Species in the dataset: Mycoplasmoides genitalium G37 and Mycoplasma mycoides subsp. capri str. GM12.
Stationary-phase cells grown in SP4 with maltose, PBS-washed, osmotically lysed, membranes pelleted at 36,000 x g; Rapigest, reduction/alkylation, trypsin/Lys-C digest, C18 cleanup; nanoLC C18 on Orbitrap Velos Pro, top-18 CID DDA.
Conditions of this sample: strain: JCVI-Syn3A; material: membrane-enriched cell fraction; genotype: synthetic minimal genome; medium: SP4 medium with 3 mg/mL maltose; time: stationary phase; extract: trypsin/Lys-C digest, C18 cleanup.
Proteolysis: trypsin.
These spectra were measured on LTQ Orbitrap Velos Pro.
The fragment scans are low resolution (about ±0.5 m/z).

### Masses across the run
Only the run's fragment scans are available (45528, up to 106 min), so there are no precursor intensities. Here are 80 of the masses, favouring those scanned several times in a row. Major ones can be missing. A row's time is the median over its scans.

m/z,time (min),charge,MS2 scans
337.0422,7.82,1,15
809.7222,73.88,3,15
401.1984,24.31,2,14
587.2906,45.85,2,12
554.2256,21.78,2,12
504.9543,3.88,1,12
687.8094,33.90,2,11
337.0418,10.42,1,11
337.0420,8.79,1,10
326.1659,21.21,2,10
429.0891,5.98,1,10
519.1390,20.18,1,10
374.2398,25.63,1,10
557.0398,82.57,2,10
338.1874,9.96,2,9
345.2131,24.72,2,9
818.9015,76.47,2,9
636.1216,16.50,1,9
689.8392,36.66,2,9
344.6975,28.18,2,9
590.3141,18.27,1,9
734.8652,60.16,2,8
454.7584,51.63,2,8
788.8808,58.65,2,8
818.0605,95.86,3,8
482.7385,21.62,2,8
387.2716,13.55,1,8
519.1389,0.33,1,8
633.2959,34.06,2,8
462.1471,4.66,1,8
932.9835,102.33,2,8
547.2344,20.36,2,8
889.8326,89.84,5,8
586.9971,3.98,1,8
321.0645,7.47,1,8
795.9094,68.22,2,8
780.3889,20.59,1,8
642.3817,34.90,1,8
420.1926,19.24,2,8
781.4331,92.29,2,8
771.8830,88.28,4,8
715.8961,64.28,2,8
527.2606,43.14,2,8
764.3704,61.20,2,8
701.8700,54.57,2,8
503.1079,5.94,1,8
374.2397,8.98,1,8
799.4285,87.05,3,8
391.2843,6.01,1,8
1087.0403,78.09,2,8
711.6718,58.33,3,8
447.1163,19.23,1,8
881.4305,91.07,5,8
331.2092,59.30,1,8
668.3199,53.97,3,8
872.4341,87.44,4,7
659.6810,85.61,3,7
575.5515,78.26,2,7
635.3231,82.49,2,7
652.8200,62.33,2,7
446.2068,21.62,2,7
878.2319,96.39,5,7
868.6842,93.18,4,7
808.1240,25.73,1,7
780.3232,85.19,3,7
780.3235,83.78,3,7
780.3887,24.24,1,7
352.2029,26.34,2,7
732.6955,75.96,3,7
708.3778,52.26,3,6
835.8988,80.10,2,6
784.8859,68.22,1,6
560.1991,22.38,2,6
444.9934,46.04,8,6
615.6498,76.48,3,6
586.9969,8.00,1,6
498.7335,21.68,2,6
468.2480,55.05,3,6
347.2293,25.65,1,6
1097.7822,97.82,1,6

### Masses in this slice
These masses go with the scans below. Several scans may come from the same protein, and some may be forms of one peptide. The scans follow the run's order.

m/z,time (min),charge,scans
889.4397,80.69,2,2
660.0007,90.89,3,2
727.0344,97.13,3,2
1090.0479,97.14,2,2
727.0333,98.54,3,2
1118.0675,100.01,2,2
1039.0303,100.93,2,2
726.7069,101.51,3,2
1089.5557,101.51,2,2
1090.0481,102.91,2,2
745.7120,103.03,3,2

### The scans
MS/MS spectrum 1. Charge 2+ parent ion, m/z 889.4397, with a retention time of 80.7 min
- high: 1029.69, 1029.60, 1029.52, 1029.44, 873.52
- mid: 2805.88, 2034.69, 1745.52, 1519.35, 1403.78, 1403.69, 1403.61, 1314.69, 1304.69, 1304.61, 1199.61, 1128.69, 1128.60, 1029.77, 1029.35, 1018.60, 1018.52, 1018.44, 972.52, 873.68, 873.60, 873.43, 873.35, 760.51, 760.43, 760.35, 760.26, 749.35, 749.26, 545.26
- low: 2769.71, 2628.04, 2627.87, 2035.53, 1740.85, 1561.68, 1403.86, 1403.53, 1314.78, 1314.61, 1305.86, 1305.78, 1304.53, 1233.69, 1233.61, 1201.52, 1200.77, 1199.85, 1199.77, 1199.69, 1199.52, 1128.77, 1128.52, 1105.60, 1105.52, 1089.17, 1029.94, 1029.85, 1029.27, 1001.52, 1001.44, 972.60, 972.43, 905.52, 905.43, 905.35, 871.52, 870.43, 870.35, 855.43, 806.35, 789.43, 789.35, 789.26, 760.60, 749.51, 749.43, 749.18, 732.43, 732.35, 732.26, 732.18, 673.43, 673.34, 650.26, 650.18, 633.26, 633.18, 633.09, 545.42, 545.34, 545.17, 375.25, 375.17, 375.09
Identified fragments: 1029.60 (y10), 873.52 (y8), 760.35 (y7), 1403.69 (b14), 1018.52 (b10), 1128.69 (y11), 749.35 (b7), 1199.61 (y12), 1304.61 (b13), 972.52 (y9), 1314.69 (y13), 545.26 (y5), 1105.60 (b11), 732.35 (b7-NH3), 905.43 (b9), 375.17 (y3), 633.26 (b6-NH3), 1001.44 (b10-NH3), 789.43 (b8-NH3), 673.34 (y6), 1233.61 (b12), 650.26 (b6), 855.43 (y8-H2O), 806.35 (b8)
First choice: NDAYDAVGVISQAVNNK, 99%

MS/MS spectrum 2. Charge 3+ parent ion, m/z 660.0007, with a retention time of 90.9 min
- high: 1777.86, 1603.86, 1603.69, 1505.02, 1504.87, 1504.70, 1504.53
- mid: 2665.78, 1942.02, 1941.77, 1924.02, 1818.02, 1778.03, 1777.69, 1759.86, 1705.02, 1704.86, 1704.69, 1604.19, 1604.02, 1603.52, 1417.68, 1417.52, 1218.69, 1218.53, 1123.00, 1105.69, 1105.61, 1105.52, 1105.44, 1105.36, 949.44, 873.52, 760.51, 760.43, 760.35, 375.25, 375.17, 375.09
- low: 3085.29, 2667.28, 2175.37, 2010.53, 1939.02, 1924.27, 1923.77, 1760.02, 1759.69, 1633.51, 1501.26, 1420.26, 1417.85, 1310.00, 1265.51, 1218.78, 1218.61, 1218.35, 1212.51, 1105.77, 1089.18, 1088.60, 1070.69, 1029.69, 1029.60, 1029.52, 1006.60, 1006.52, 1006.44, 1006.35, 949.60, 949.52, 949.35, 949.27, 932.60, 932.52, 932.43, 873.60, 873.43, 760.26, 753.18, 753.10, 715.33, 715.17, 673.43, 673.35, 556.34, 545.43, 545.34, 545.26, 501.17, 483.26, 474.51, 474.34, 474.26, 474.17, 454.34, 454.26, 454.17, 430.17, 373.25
Relative to scan 1, the neutral mass is about 200.12 Da heavier. Recurring here: scan 1's y3, y5, y6, y7, y8 and y10. Shifted by that mass: scan 1's b7 to 949.44 (b9 here), b8 to 1006.52 (b10 here), b9 to 1105.52 (b11 here), b10 to 1218.53 (b12 here), b13 to 1504.70 (b15 here).
Identified fragments: 1504.70 (b15), 1603.86 (b16), 1777.86 (y17), 1105.52 (b11), 760.43 (y7), 375.17 (y3), 873.52 (y8), 1218.53 (b12), 1759.86 (y17-H2O), 949.44 (b9), 474.26 (y4), 753.10 (b15 2+), 545.34 (y5), 1006.52 (b10), 673.35 (y6), 932.52 (b9-NH3), 1029.60 (y10), 501.17 (b5), 1088.60 (b11-NH3), 483.26 (b5-H2O), 430.17 (b4)
First choice: SLNDAYDAVGVISQAVNNK, 99%

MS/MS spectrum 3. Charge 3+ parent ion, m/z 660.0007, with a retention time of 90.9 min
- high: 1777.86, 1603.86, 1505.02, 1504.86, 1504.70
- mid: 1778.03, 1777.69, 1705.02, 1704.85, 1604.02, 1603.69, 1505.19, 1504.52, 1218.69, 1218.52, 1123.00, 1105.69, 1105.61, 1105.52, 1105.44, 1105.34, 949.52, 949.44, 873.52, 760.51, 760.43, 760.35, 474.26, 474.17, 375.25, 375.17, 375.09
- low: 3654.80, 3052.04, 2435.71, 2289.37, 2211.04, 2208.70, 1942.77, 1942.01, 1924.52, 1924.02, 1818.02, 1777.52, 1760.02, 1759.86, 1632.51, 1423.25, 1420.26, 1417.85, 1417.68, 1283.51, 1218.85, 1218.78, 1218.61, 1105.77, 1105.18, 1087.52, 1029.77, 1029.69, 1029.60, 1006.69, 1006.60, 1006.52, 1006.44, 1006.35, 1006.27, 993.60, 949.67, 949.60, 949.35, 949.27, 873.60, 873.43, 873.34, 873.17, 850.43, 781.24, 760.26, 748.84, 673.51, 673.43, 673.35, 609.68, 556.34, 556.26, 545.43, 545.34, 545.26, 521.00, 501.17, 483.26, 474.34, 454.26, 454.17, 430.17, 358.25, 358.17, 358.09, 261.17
The same precursor as scan 2 and at about the same time. Recurring here: that scan's y3, y4, y5, y6, y7, y8, y10 and y17.
Identified fragments: 1504.86 (b15), 1777.86 (y17), 1603.86 (b16), 1105.52 (b11), 760.43 (y7), 375.17 (y3), 873.52 (y8), 1218.69 (b12), 474.26 (y4), 949.44 (b9), 1759.86 (y17-H2O), 545.34 (y5), 1006.52 (b10), 850.43 (b8), 673.43 (y6), 609.68 (b12 2+), 358.17 (y3-NH3), 1029.69 (y10), 261.17 (y2), 501.17 (b5), 483.26 (b5-H2O), 1087.52 (b11-H2O), 430.17 (b4)
First choice: SLNDAYDAVGVISQAVNNK, 99%

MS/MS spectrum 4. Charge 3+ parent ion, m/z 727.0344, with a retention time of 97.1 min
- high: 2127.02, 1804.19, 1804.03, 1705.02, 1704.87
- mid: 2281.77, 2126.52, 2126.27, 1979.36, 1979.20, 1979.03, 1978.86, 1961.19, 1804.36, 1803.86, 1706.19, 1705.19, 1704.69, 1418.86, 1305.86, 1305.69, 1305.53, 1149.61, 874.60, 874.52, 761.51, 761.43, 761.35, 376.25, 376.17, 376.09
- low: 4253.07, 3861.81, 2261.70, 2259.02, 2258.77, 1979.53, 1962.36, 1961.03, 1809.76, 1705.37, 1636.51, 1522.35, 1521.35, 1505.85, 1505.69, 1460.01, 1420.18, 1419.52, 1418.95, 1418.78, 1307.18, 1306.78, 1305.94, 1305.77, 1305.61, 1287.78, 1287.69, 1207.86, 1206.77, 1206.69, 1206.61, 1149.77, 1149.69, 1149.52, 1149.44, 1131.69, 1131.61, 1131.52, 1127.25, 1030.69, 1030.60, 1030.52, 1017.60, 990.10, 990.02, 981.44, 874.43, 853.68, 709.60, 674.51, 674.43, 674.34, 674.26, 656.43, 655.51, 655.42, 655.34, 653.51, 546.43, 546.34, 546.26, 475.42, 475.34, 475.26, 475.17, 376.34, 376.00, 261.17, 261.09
Relative to scan 3, this peptide measures about 201.10 Da heavier. Shared peaks include that scan's y2. Moved by the same mass: that scan's y6 to 874.52 (y8 here), y17 to 1979.20 (y19 here).
Identified fragments: 1705.02 (b17), 1804.19 (b18), 1418.86 (b14), 1979.20 (y19), 1305.69 (b13), 376.17 (y3), 761.43 (y7), 874.52 (y8), 1961.19 (y19-H2O), 1149.61 (b11), 1206.69 (b12), 990.02 (y19 2+), 1131.61 (b11-H2O), 475.26 (y4), 674.43 (y6), 653.51 (b13 2+), 1505.85 (b15), 1962.36 (y19-H2O isotope), 546.34 (y5), 1030.60 (y10), 1287.69 (b13-H2O), 261.17 (y2)
First choice: TVSLNDAYDAVGVISQAVN[Deamidated]NK, 80%; TVSLNDAYDAVGVISQAVNN[Deamidated]K, 20%

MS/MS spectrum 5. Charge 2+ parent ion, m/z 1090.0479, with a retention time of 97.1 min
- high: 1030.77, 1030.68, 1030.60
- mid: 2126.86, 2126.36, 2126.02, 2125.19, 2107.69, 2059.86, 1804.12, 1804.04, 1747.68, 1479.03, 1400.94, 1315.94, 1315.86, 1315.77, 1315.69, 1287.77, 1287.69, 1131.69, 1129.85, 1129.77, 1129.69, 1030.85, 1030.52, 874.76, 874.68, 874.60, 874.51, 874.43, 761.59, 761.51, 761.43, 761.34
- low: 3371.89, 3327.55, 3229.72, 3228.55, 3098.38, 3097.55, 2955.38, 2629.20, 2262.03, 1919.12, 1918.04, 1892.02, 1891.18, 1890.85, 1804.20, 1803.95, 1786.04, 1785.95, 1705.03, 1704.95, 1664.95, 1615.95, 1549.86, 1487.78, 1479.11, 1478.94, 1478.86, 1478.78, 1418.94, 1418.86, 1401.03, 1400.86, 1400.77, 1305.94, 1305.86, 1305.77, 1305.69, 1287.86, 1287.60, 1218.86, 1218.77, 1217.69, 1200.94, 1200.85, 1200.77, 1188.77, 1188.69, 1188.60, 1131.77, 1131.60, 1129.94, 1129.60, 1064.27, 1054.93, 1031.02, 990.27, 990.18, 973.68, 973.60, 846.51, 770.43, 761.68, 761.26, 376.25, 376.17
Identified fragments: 1030.68 (y10), 874.60 (y8), 1315.77 (y13), 761.51 (y7), 1287.77 (b13-H2O), 1129.77 (y11), 1131.69 (b11-H2O), 1804.12 (b18), 1479.03 (y14), 1400.94 (b14-H2O), 1786.04 (b18-H2O), 1200.94 (y12), 1892.02 (y18), 376.25 (y3), 1305.77 (b13), 990.18 (y19 2+), 1918.04 (b19), 1418.86 (b14), 1188.69 (b12-H2O), 1919.12 (b19 isotope), 846.51 (b8-H2O), 1664.95 (y16), 1704.95 (b17), 1549.86 (y15), 973.60 (y9), 1487.78 (b15-H2O), 1615.95 (b16-H2O)
First choice: TVSLNDAYDAVGVISQAVNN[Deamidated]K, 50%; TVSLNDAYDAVGVISQAVN[Deamidated]NK, 50%

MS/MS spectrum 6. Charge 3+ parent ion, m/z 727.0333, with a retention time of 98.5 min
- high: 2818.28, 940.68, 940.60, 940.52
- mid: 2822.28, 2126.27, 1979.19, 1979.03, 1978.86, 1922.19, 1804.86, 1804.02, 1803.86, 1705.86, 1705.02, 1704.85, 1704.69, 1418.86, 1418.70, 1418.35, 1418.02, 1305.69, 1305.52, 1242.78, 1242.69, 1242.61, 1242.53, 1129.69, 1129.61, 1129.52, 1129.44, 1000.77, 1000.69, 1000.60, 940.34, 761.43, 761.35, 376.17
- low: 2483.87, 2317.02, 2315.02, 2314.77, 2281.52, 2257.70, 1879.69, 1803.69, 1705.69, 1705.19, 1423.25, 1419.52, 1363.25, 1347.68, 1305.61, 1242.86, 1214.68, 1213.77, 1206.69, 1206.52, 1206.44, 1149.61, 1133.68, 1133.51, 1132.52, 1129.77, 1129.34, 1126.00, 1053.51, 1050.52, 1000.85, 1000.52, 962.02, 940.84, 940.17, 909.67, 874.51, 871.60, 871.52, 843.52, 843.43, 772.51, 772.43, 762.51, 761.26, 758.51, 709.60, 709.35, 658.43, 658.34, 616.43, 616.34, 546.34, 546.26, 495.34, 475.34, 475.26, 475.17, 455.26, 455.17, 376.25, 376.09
Identified fragments: 1979.03 (y19), 1418.70 (b14), 1705.02 (b17), 1129.69 (y11), 1305.69 (b13), 1804.02 (b18), 761.35 (y7), 1804.86 (b18 isotope), 376.17 (y3), 1206.52 (b12), 658.34 (y13 2+), 874.51 (y8), 475.26 (y4), 1050.52 (b10), 1149.61 (b11), 546.34 (y5), 1132.52 (b11-NH3)
First choice: TVSLNDAYDAVGVISQAVNN[Deamidated]K, 35%; TVSLNDAYDAVGVISQAVN[Deamidated]NK, 30%

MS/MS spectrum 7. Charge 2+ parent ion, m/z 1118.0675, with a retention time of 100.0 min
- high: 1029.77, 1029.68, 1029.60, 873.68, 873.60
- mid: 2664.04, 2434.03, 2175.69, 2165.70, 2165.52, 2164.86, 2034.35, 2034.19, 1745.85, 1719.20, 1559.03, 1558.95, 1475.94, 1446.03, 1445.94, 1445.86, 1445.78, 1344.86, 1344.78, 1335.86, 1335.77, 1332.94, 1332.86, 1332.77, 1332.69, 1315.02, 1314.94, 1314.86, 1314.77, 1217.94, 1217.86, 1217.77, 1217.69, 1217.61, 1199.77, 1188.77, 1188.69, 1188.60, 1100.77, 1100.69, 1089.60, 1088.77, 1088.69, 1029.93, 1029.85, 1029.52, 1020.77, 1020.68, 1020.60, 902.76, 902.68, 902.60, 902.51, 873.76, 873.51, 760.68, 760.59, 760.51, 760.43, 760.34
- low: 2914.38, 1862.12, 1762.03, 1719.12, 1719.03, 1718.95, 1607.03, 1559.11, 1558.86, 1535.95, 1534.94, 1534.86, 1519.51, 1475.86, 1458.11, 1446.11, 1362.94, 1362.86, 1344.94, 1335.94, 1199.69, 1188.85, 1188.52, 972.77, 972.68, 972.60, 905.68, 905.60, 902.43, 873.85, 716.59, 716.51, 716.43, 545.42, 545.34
Identified fragments: 1029.68 (y10), 873.68 (y8), 760.51 (y7), 1314.86 (y13), 1188.69 (b11-H2O), 1344.86 (b13-H2O), 1199.77 (y12), 1475.94 (b14), 972.68 (y9), 1362.86 (b13), 545.34 (y5), 1534.86 (a15), 1762.03 (b17)
First choice: [Carbamidomethyl]-TVSLNDAYDAVGVISQAVNNK, 40%

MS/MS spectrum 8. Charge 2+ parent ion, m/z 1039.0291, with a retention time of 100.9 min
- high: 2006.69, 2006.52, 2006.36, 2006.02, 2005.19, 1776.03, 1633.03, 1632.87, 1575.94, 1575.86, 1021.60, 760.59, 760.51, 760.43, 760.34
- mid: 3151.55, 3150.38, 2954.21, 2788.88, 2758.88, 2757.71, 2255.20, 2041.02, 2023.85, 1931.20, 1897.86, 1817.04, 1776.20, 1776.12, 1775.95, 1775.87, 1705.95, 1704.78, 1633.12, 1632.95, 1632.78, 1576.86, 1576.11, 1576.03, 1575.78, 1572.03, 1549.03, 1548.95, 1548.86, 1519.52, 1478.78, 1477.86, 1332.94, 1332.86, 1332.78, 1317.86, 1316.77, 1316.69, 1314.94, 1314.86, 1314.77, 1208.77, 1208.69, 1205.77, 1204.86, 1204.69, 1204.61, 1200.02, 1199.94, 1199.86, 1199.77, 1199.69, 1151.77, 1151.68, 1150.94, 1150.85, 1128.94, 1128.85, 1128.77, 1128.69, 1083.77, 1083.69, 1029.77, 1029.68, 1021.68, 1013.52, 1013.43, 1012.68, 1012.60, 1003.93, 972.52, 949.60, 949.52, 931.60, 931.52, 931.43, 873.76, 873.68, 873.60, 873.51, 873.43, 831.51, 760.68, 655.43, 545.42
Compared with scan 2, this peptide measures about 99.06 Da heavier. Recurring here: that scan's y5, y7, y8 and y10. Shifted by that mass: scan 2's b11 to 1204.86 (b12 here).
Identified fragments: 760.43 (y7), 873.60 (y8), 1199.86 (y12), 1314.86 (y13), 1128.85 (y11), 931.52 (b9-H2O), 1548.86 (y15), 972.52 (y9), 949.52 (b9), 1204.86 (b12), 1477.86 (y14), 1478.78 (y14 isotope), 1817.04 (b18), 1029.68 (y10), 545.42 (y5), 655.43 (y6-H2O), 1931.20 (b19)
First choice: VSLNDAYDAVGVISQAVNNK, 90%

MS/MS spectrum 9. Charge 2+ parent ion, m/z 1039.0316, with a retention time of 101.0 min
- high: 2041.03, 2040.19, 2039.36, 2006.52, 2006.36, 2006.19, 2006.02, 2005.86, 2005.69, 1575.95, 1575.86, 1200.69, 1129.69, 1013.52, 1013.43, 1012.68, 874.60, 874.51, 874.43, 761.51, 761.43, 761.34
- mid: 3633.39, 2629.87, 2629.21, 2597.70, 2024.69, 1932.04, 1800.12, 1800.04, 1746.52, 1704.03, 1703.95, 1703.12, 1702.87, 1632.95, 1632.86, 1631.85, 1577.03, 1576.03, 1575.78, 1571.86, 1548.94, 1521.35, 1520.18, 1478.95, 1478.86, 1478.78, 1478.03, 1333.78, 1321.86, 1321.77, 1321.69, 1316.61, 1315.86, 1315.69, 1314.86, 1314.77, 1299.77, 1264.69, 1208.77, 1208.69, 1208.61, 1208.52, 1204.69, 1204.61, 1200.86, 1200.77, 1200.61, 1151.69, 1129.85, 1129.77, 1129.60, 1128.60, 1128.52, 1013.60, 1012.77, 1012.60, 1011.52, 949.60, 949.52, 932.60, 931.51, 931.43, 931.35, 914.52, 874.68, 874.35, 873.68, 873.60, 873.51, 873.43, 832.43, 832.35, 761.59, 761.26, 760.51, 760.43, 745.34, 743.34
The same precursor as scan 8 and at about the same time. Recurring here: scan 8's b9, b12, y7, y8, y11, y13, y14 and y15.
Identified fragments: 1128.60 (y11), 1315.69 (y13 isotope), 1314.86 (y13), 1702.87 (b17), 931.43 (b9-H2O), 873.51 (y8), 832.43 (y16 2+), 1129.60 (y11 isotope), 1478.03 (y14), 949.60 (b9), 760.43 (y7), 1204.61 (b12), 743.34 (y7-NH3), 1299.77 (b13-H2O), 745.34 (b7-H2O), 1548.94 (y15), 1800.04 (b18-NH3)
First choice: VSLNDAYDAVGVISQAVNNK, 90%

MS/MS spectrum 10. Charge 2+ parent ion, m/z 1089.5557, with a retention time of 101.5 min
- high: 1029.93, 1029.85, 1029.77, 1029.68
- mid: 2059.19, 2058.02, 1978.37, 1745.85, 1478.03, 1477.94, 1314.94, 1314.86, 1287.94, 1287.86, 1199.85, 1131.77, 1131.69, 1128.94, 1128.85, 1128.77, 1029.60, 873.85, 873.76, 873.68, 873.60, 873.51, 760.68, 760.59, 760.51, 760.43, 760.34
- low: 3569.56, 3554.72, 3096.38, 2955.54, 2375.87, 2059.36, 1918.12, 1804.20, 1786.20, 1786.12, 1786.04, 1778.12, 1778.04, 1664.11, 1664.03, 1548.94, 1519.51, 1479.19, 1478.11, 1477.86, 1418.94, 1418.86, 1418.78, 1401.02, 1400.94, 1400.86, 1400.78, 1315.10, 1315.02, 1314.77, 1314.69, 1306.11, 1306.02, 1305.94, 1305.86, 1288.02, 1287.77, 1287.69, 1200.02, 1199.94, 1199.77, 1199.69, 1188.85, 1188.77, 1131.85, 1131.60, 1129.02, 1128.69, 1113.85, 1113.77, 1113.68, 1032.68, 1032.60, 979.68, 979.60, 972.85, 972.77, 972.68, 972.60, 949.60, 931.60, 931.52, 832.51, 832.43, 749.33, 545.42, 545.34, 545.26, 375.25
Relative to scan 9, the neutral mass is about 101.05 Da heavier. Recurring here: scan 9's y7, y8, y11, y13, y14, y15 and y16 2+. Moved by the same mass: scan 9's b12 to 1305.86 (b13 here), b17 to 1804.20 (b18 here).
Identified fragments: 1029.77 (y10), 873.60 (y8), 760.51 (y7), 1128.85 (y11), 1314.94 (y13), 1478.03 (y14), 1131.69 (b11-H2O), 1287.86 (b13-H2O), 1978.37 (y19), 1199.85 (y12), 1032.68 (b10-H2O), 2059.36 (y20-H2O), 1400.94 (b14-H2O), 972.68 (y9), 1786.12 (b18-H2O), 979.68 (b9), 545.34 (y5), 1305.86 (b13), 1778.12 (y17), 1548.94 (y15), 1418.86 (b14), 1664.11 (y16), 375.25 (y3), 1188.77 (b12-H2O), 832.43 (y16 2+), 1918.12 (b19), 1804.20 (b18)
First choice: TVSLNDAYDAVGVISQAVNNK, 99%

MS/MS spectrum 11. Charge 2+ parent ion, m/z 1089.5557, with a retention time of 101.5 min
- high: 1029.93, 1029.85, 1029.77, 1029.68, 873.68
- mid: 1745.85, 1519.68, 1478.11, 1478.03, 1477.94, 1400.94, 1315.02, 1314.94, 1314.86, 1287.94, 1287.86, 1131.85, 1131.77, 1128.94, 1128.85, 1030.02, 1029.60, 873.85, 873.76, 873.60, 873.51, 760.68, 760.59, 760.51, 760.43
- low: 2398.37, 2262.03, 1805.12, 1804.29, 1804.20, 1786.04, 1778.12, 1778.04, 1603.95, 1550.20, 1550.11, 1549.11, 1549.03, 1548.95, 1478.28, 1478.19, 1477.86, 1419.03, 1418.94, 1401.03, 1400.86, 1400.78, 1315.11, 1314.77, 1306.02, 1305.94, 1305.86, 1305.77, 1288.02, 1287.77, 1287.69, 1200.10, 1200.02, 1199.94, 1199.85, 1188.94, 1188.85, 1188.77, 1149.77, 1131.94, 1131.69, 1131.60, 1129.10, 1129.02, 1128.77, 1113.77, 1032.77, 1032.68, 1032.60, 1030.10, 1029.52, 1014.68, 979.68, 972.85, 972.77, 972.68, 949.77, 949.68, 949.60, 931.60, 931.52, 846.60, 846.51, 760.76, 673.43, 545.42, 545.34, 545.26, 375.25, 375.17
The same precursor as scan 10 and at about the same time. Shared peaks include that scan's y9, y10, y11, y12, y13, y14, y15 and y17.
Identified fragments: 1029.85 (y10), 873.68 (y8), 760.51 (y7), 1131.77 (b11-H2O), 1314.94 (y13), 1477.94 (y14), 1128.85 (y11), 1287.86 (b13-H2O), 1400.94 (b14-H2O), 1032.68 (b10-H2O), 1200.02 (y12), 1778.12 (y17), 1305.86 (b13), 1549.03 (y15), 545.34 (y5), 1418.94 (b14), 972.68 (y9), 1188.85 (b12-H2O), 375.25 (y3), 1805.12 (b18 isotope), 1804.29 (b18), 979.68 (b9), 846.60 (b8-H2O), 1149.77 (b11), 1786.04 (b18-H2O)
First choice: TVSLNDAYDAVGVISQAVNNK, 90%

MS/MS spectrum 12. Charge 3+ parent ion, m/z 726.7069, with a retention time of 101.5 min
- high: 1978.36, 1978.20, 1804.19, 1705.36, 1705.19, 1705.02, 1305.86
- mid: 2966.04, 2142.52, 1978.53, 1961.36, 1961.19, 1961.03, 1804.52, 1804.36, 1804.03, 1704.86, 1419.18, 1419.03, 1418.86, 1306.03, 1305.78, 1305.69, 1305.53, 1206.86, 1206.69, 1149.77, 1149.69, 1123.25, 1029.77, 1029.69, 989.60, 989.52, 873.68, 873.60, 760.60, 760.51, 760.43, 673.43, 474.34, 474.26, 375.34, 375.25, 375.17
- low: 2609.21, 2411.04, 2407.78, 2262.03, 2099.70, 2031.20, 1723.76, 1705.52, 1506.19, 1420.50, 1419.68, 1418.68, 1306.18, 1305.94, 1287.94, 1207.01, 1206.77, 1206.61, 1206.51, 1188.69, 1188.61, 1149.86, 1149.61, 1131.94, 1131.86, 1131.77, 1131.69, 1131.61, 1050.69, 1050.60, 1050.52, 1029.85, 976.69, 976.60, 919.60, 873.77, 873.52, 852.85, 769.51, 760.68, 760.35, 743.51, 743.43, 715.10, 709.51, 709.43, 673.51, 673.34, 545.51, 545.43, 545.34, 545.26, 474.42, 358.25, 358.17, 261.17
Same neutral mass as scan 10, in a different charge state and at about the same time. The peaks in common include scan 10's b14, b18, y3, y5, y7, y8, y10 and y19.
Identified fragments: 1705.19 (b17), 1978.36 (y19), 1305.86 (b13), 1804.19 (b18), 1419.03 (b14), 760.51 (y7), 1961.19 (y19-NH3), 1206.69 (b12), 375.25 (y3), 989.52 (y19 2+), 1149.69 (b11), 873.68 (y8), 474.34 (y4), 673.43 (y6), 1029.77 (y10), 545.34 (y5), 1131.77 (b11-H2O), 1050.52 (b10), 1506.19 (b15), 743.43 (y7-NH3), 358.17 (y3-NH3), 1188.69 (b12-H2O), 1287.94 (b13-H2O), 261.17 (y2)
First choice: TVSLNDAYDAVGVISQAVNNK, 99%

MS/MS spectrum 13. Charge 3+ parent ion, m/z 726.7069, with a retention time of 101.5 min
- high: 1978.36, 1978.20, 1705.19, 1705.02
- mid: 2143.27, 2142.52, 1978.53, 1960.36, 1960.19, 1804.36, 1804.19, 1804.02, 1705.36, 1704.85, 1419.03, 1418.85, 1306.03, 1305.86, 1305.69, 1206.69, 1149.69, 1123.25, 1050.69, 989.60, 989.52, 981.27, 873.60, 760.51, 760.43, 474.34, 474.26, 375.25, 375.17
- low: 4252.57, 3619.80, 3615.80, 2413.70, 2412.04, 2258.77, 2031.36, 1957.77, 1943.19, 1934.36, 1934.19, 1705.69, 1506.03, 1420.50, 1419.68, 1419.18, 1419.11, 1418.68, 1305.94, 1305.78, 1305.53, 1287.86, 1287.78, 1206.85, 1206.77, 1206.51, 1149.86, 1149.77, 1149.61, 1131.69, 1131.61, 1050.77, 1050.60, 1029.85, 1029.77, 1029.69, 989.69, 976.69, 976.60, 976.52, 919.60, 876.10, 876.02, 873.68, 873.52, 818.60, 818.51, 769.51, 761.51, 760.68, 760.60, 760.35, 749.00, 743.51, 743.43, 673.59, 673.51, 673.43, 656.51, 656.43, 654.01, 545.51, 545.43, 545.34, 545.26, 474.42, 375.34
Same precursor as scan 12 and at about the same time. The peaks in common include that scan's y4, y5, y6, y7, y8, y10, y19 and y19 2+.
Identified fragments: 1705.02 (b17), 1978.36 (y19), 1305.86 (b13), 1804.19 (b18), 1419.03 (b14), 1206.69 (b12), 760.43 (y7), 1149.69 (b11), 474.34 (y4), 375.25 (y3), 989.52 (y19 2+), 1960.19 (y19-H2O), 1050.69 (b10), 873.60 (y8), 1506.03 (b15), 545.43 (y5), 1029.77 (y10), 673.51 (y6), 1287.78 (b13-H2O), 743.51 (y7-NH3), 1131.69 (b11-H2O), 656.43 (y6-NH3)
First choice: TVSLNDAYDAVGVISQAVNNK, 99%

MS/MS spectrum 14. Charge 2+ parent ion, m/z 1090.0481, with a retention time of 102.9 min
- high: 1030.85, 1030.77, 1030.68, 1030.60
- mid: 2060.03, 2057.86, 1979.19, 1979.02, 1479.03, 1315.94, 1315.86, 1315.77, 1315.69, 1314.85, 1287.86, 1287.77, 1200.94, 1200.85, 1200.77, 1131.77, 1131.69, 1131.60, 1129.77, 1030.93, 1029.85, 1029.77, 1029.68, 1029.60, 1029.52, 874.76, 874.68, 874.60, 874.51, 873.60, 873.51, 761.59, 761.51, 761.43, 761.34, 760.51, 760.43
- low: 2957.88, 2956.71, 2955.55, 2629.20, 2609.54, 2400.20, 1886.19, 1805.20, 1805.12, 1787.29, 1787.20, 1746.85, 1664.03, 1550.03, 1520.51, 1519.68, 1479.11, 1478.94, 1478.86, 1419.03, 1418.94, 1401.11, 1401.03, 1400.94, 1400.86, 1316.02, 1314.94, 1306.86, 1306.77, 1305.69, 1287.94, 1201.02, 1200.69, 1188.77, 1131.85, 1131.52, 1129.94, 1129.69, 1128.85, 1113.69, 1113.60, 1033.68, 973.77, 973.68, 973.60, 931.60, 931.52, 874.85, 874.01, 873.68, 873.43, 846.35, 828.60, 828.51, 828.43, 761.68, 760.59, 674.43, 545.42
Relative to scan 12, this peptide measures about 0.98 Da heavier. Shared peaks include scan 12's b13, b14 and y5.
Identified fragments: 1030.68 (y10), 874.60 (y8), 761.51 (y7), 1315.94 (y13), 1131.69 (b11-H2O), 1979.19 (y19), 1200.85 (y12), 1479.03 (y14), 1287.86 (b13-H2O), 1129.77 (y11), 1805.20 (b18), 973.68 (y9), 1401.03 (b14-H2O), 1033.68 (b10-NH3), 1418.94 (b14), 1550.03 (y15), 1305.69 (b13), 1188.77 (b12-H2O), 674.43 (y6), 1787.20 (b18-H2O), 846.35 (b8-H2O), 545.42 (y5)
First choice: TVSLNDAYDAVGVISQ[Deamidated]AVNNK, 95%

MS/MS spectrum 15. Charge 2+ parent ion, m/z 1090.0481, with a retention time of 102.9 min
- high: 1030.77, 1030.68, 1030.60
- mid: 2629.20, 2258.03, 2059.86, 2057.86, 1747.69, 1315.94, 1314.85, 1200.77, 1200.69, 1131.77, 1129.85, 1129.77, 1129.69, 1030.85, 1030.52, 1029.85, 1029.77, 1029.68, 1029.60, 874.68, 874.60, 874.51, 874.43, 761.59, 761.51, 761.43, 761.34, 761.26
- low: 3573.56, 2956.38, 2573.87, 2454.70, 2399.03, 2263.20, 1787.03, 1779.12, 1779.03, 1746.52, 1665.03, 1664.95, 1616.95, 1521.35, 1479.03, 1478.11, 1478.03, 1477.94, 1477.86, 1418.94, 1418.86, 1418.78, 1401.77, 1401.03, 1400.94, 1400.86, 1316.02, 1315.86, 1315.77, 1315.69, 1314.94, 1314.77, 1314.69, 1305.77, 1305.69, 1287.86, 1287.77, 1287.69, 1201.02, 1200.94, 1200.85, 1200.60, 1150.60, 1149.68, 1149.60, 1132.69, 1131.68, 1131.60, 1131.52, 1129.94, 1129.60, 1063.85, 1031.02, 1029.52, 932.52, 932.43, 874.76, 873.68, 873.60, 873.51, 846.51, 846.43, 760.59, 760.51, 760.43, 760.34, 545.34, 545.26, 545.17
Same precursor as scan 14 and at about the same time. Recurring here: that scan's b14, y5, y7, y8, y10, y11, y12 and y13.
Identified fragments: 1030.68 (y10), 874.51 (y8), 761.43 (y7), 1200.77 (y12), 1129.77 (y11), 1315.94 (y13), 1131.77 (b11-H2O), 1287.86 (b13-H2O), 1400.94 (b14-H2O), 1418.94 (b14), 1477.86 (a15), 1149.60 (b11), 1779.03 (y17), 1665.03 (y16), 545.26 (y5), 846.51 (b8-H2O), 1305.77 (b13), 1787.03 (b18-H2O), 1616.95 (b16-H2O)
First choice: TVSLNDAYDAVGVISQ[Deamidated]AVNNK, 80%

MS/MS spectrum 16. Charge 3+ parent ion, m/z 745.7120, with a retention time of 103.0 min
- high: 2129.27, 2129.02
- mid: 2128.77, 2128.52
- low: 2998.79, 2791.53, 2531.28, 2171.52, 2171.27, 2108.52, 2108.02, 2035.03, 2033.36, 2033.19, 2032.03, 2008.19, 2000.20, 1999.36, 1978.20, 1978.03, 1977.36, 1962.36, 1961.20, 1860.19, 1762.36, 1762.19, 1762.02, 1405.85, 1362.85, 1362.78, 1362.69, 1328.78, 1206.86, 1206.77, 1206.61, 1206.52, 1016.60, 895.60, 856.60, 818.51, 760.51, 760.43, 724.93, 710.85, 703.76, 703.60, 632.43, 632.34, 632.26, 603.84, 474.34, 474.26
Identified fragments: 1978.20 (y19), 1762.19 (b17), 1961.20 (y19-NH3), 1962.36 (y19-NH3 isotope), 632.34 (b12 2+), 1362.85 (b13), 1206.61 (b11), 760.51 (y7), 474.34 (y4)
First choice: [Carbamidomethyl]-TVSLNDAYDAVGVISQAVNNK, 35%

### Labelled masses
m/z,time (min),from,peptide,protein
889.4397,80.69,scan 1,NDAYDAVGVISQAVNNK,ftsZ
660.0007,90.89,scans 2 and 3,SLNDAYDAVGVISQAVNNK,ftsZ
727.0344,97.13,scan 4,TVSLNDAYDAVGVISQAVN[Deamidated]NK (site uncertain),ftsZ
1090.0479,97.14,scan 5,TVSLNDAYDAVGVISQAVNN[Deamidated]K (site uncertain),ftsZ
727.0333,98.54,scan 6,TVSLNDAYDAVGVISQAVNN[Deamidated]K (only a guess),"ftsZ, if the peptide is right"
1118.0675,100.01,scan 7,[Carbamidomethyl]-TVSLNDAYDAVGVISQAVNNK (only a guess),"ftsZ, if the peptide is right"
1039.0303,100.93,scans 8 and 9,VSLNDAYDAVGVISQAVNNK,ftsZ
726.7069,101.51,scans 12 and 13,TVSLNDAYDAVGVISQAVNNK,ftsZ
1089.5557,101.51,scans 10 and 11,TVSLNDAYDAVGVISQAVNNK,ftsZ
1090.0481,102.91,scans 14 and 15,TVSLNDAYDAVGVISQ[Deamidated]AVNNK,ftsZ
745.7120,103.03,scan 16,[Carbamidomethyl]-TVSLNDAYDAVGVISQAVNNK (only a guess),"ftsZ, if the peptide is right"

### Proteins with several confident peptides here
- Scans 1, 2, 3, 4, 5, 8, 9, 10, 11, 12, 13 and 14: 4 peptides of Cell division protein FtsZ (ftsZ, A0AAE2EJT1, Mycoplasma mycoides). These scans cover residues 265-285 of its 386 residues. Scans 6, 7, 15 and 16 may belong here too.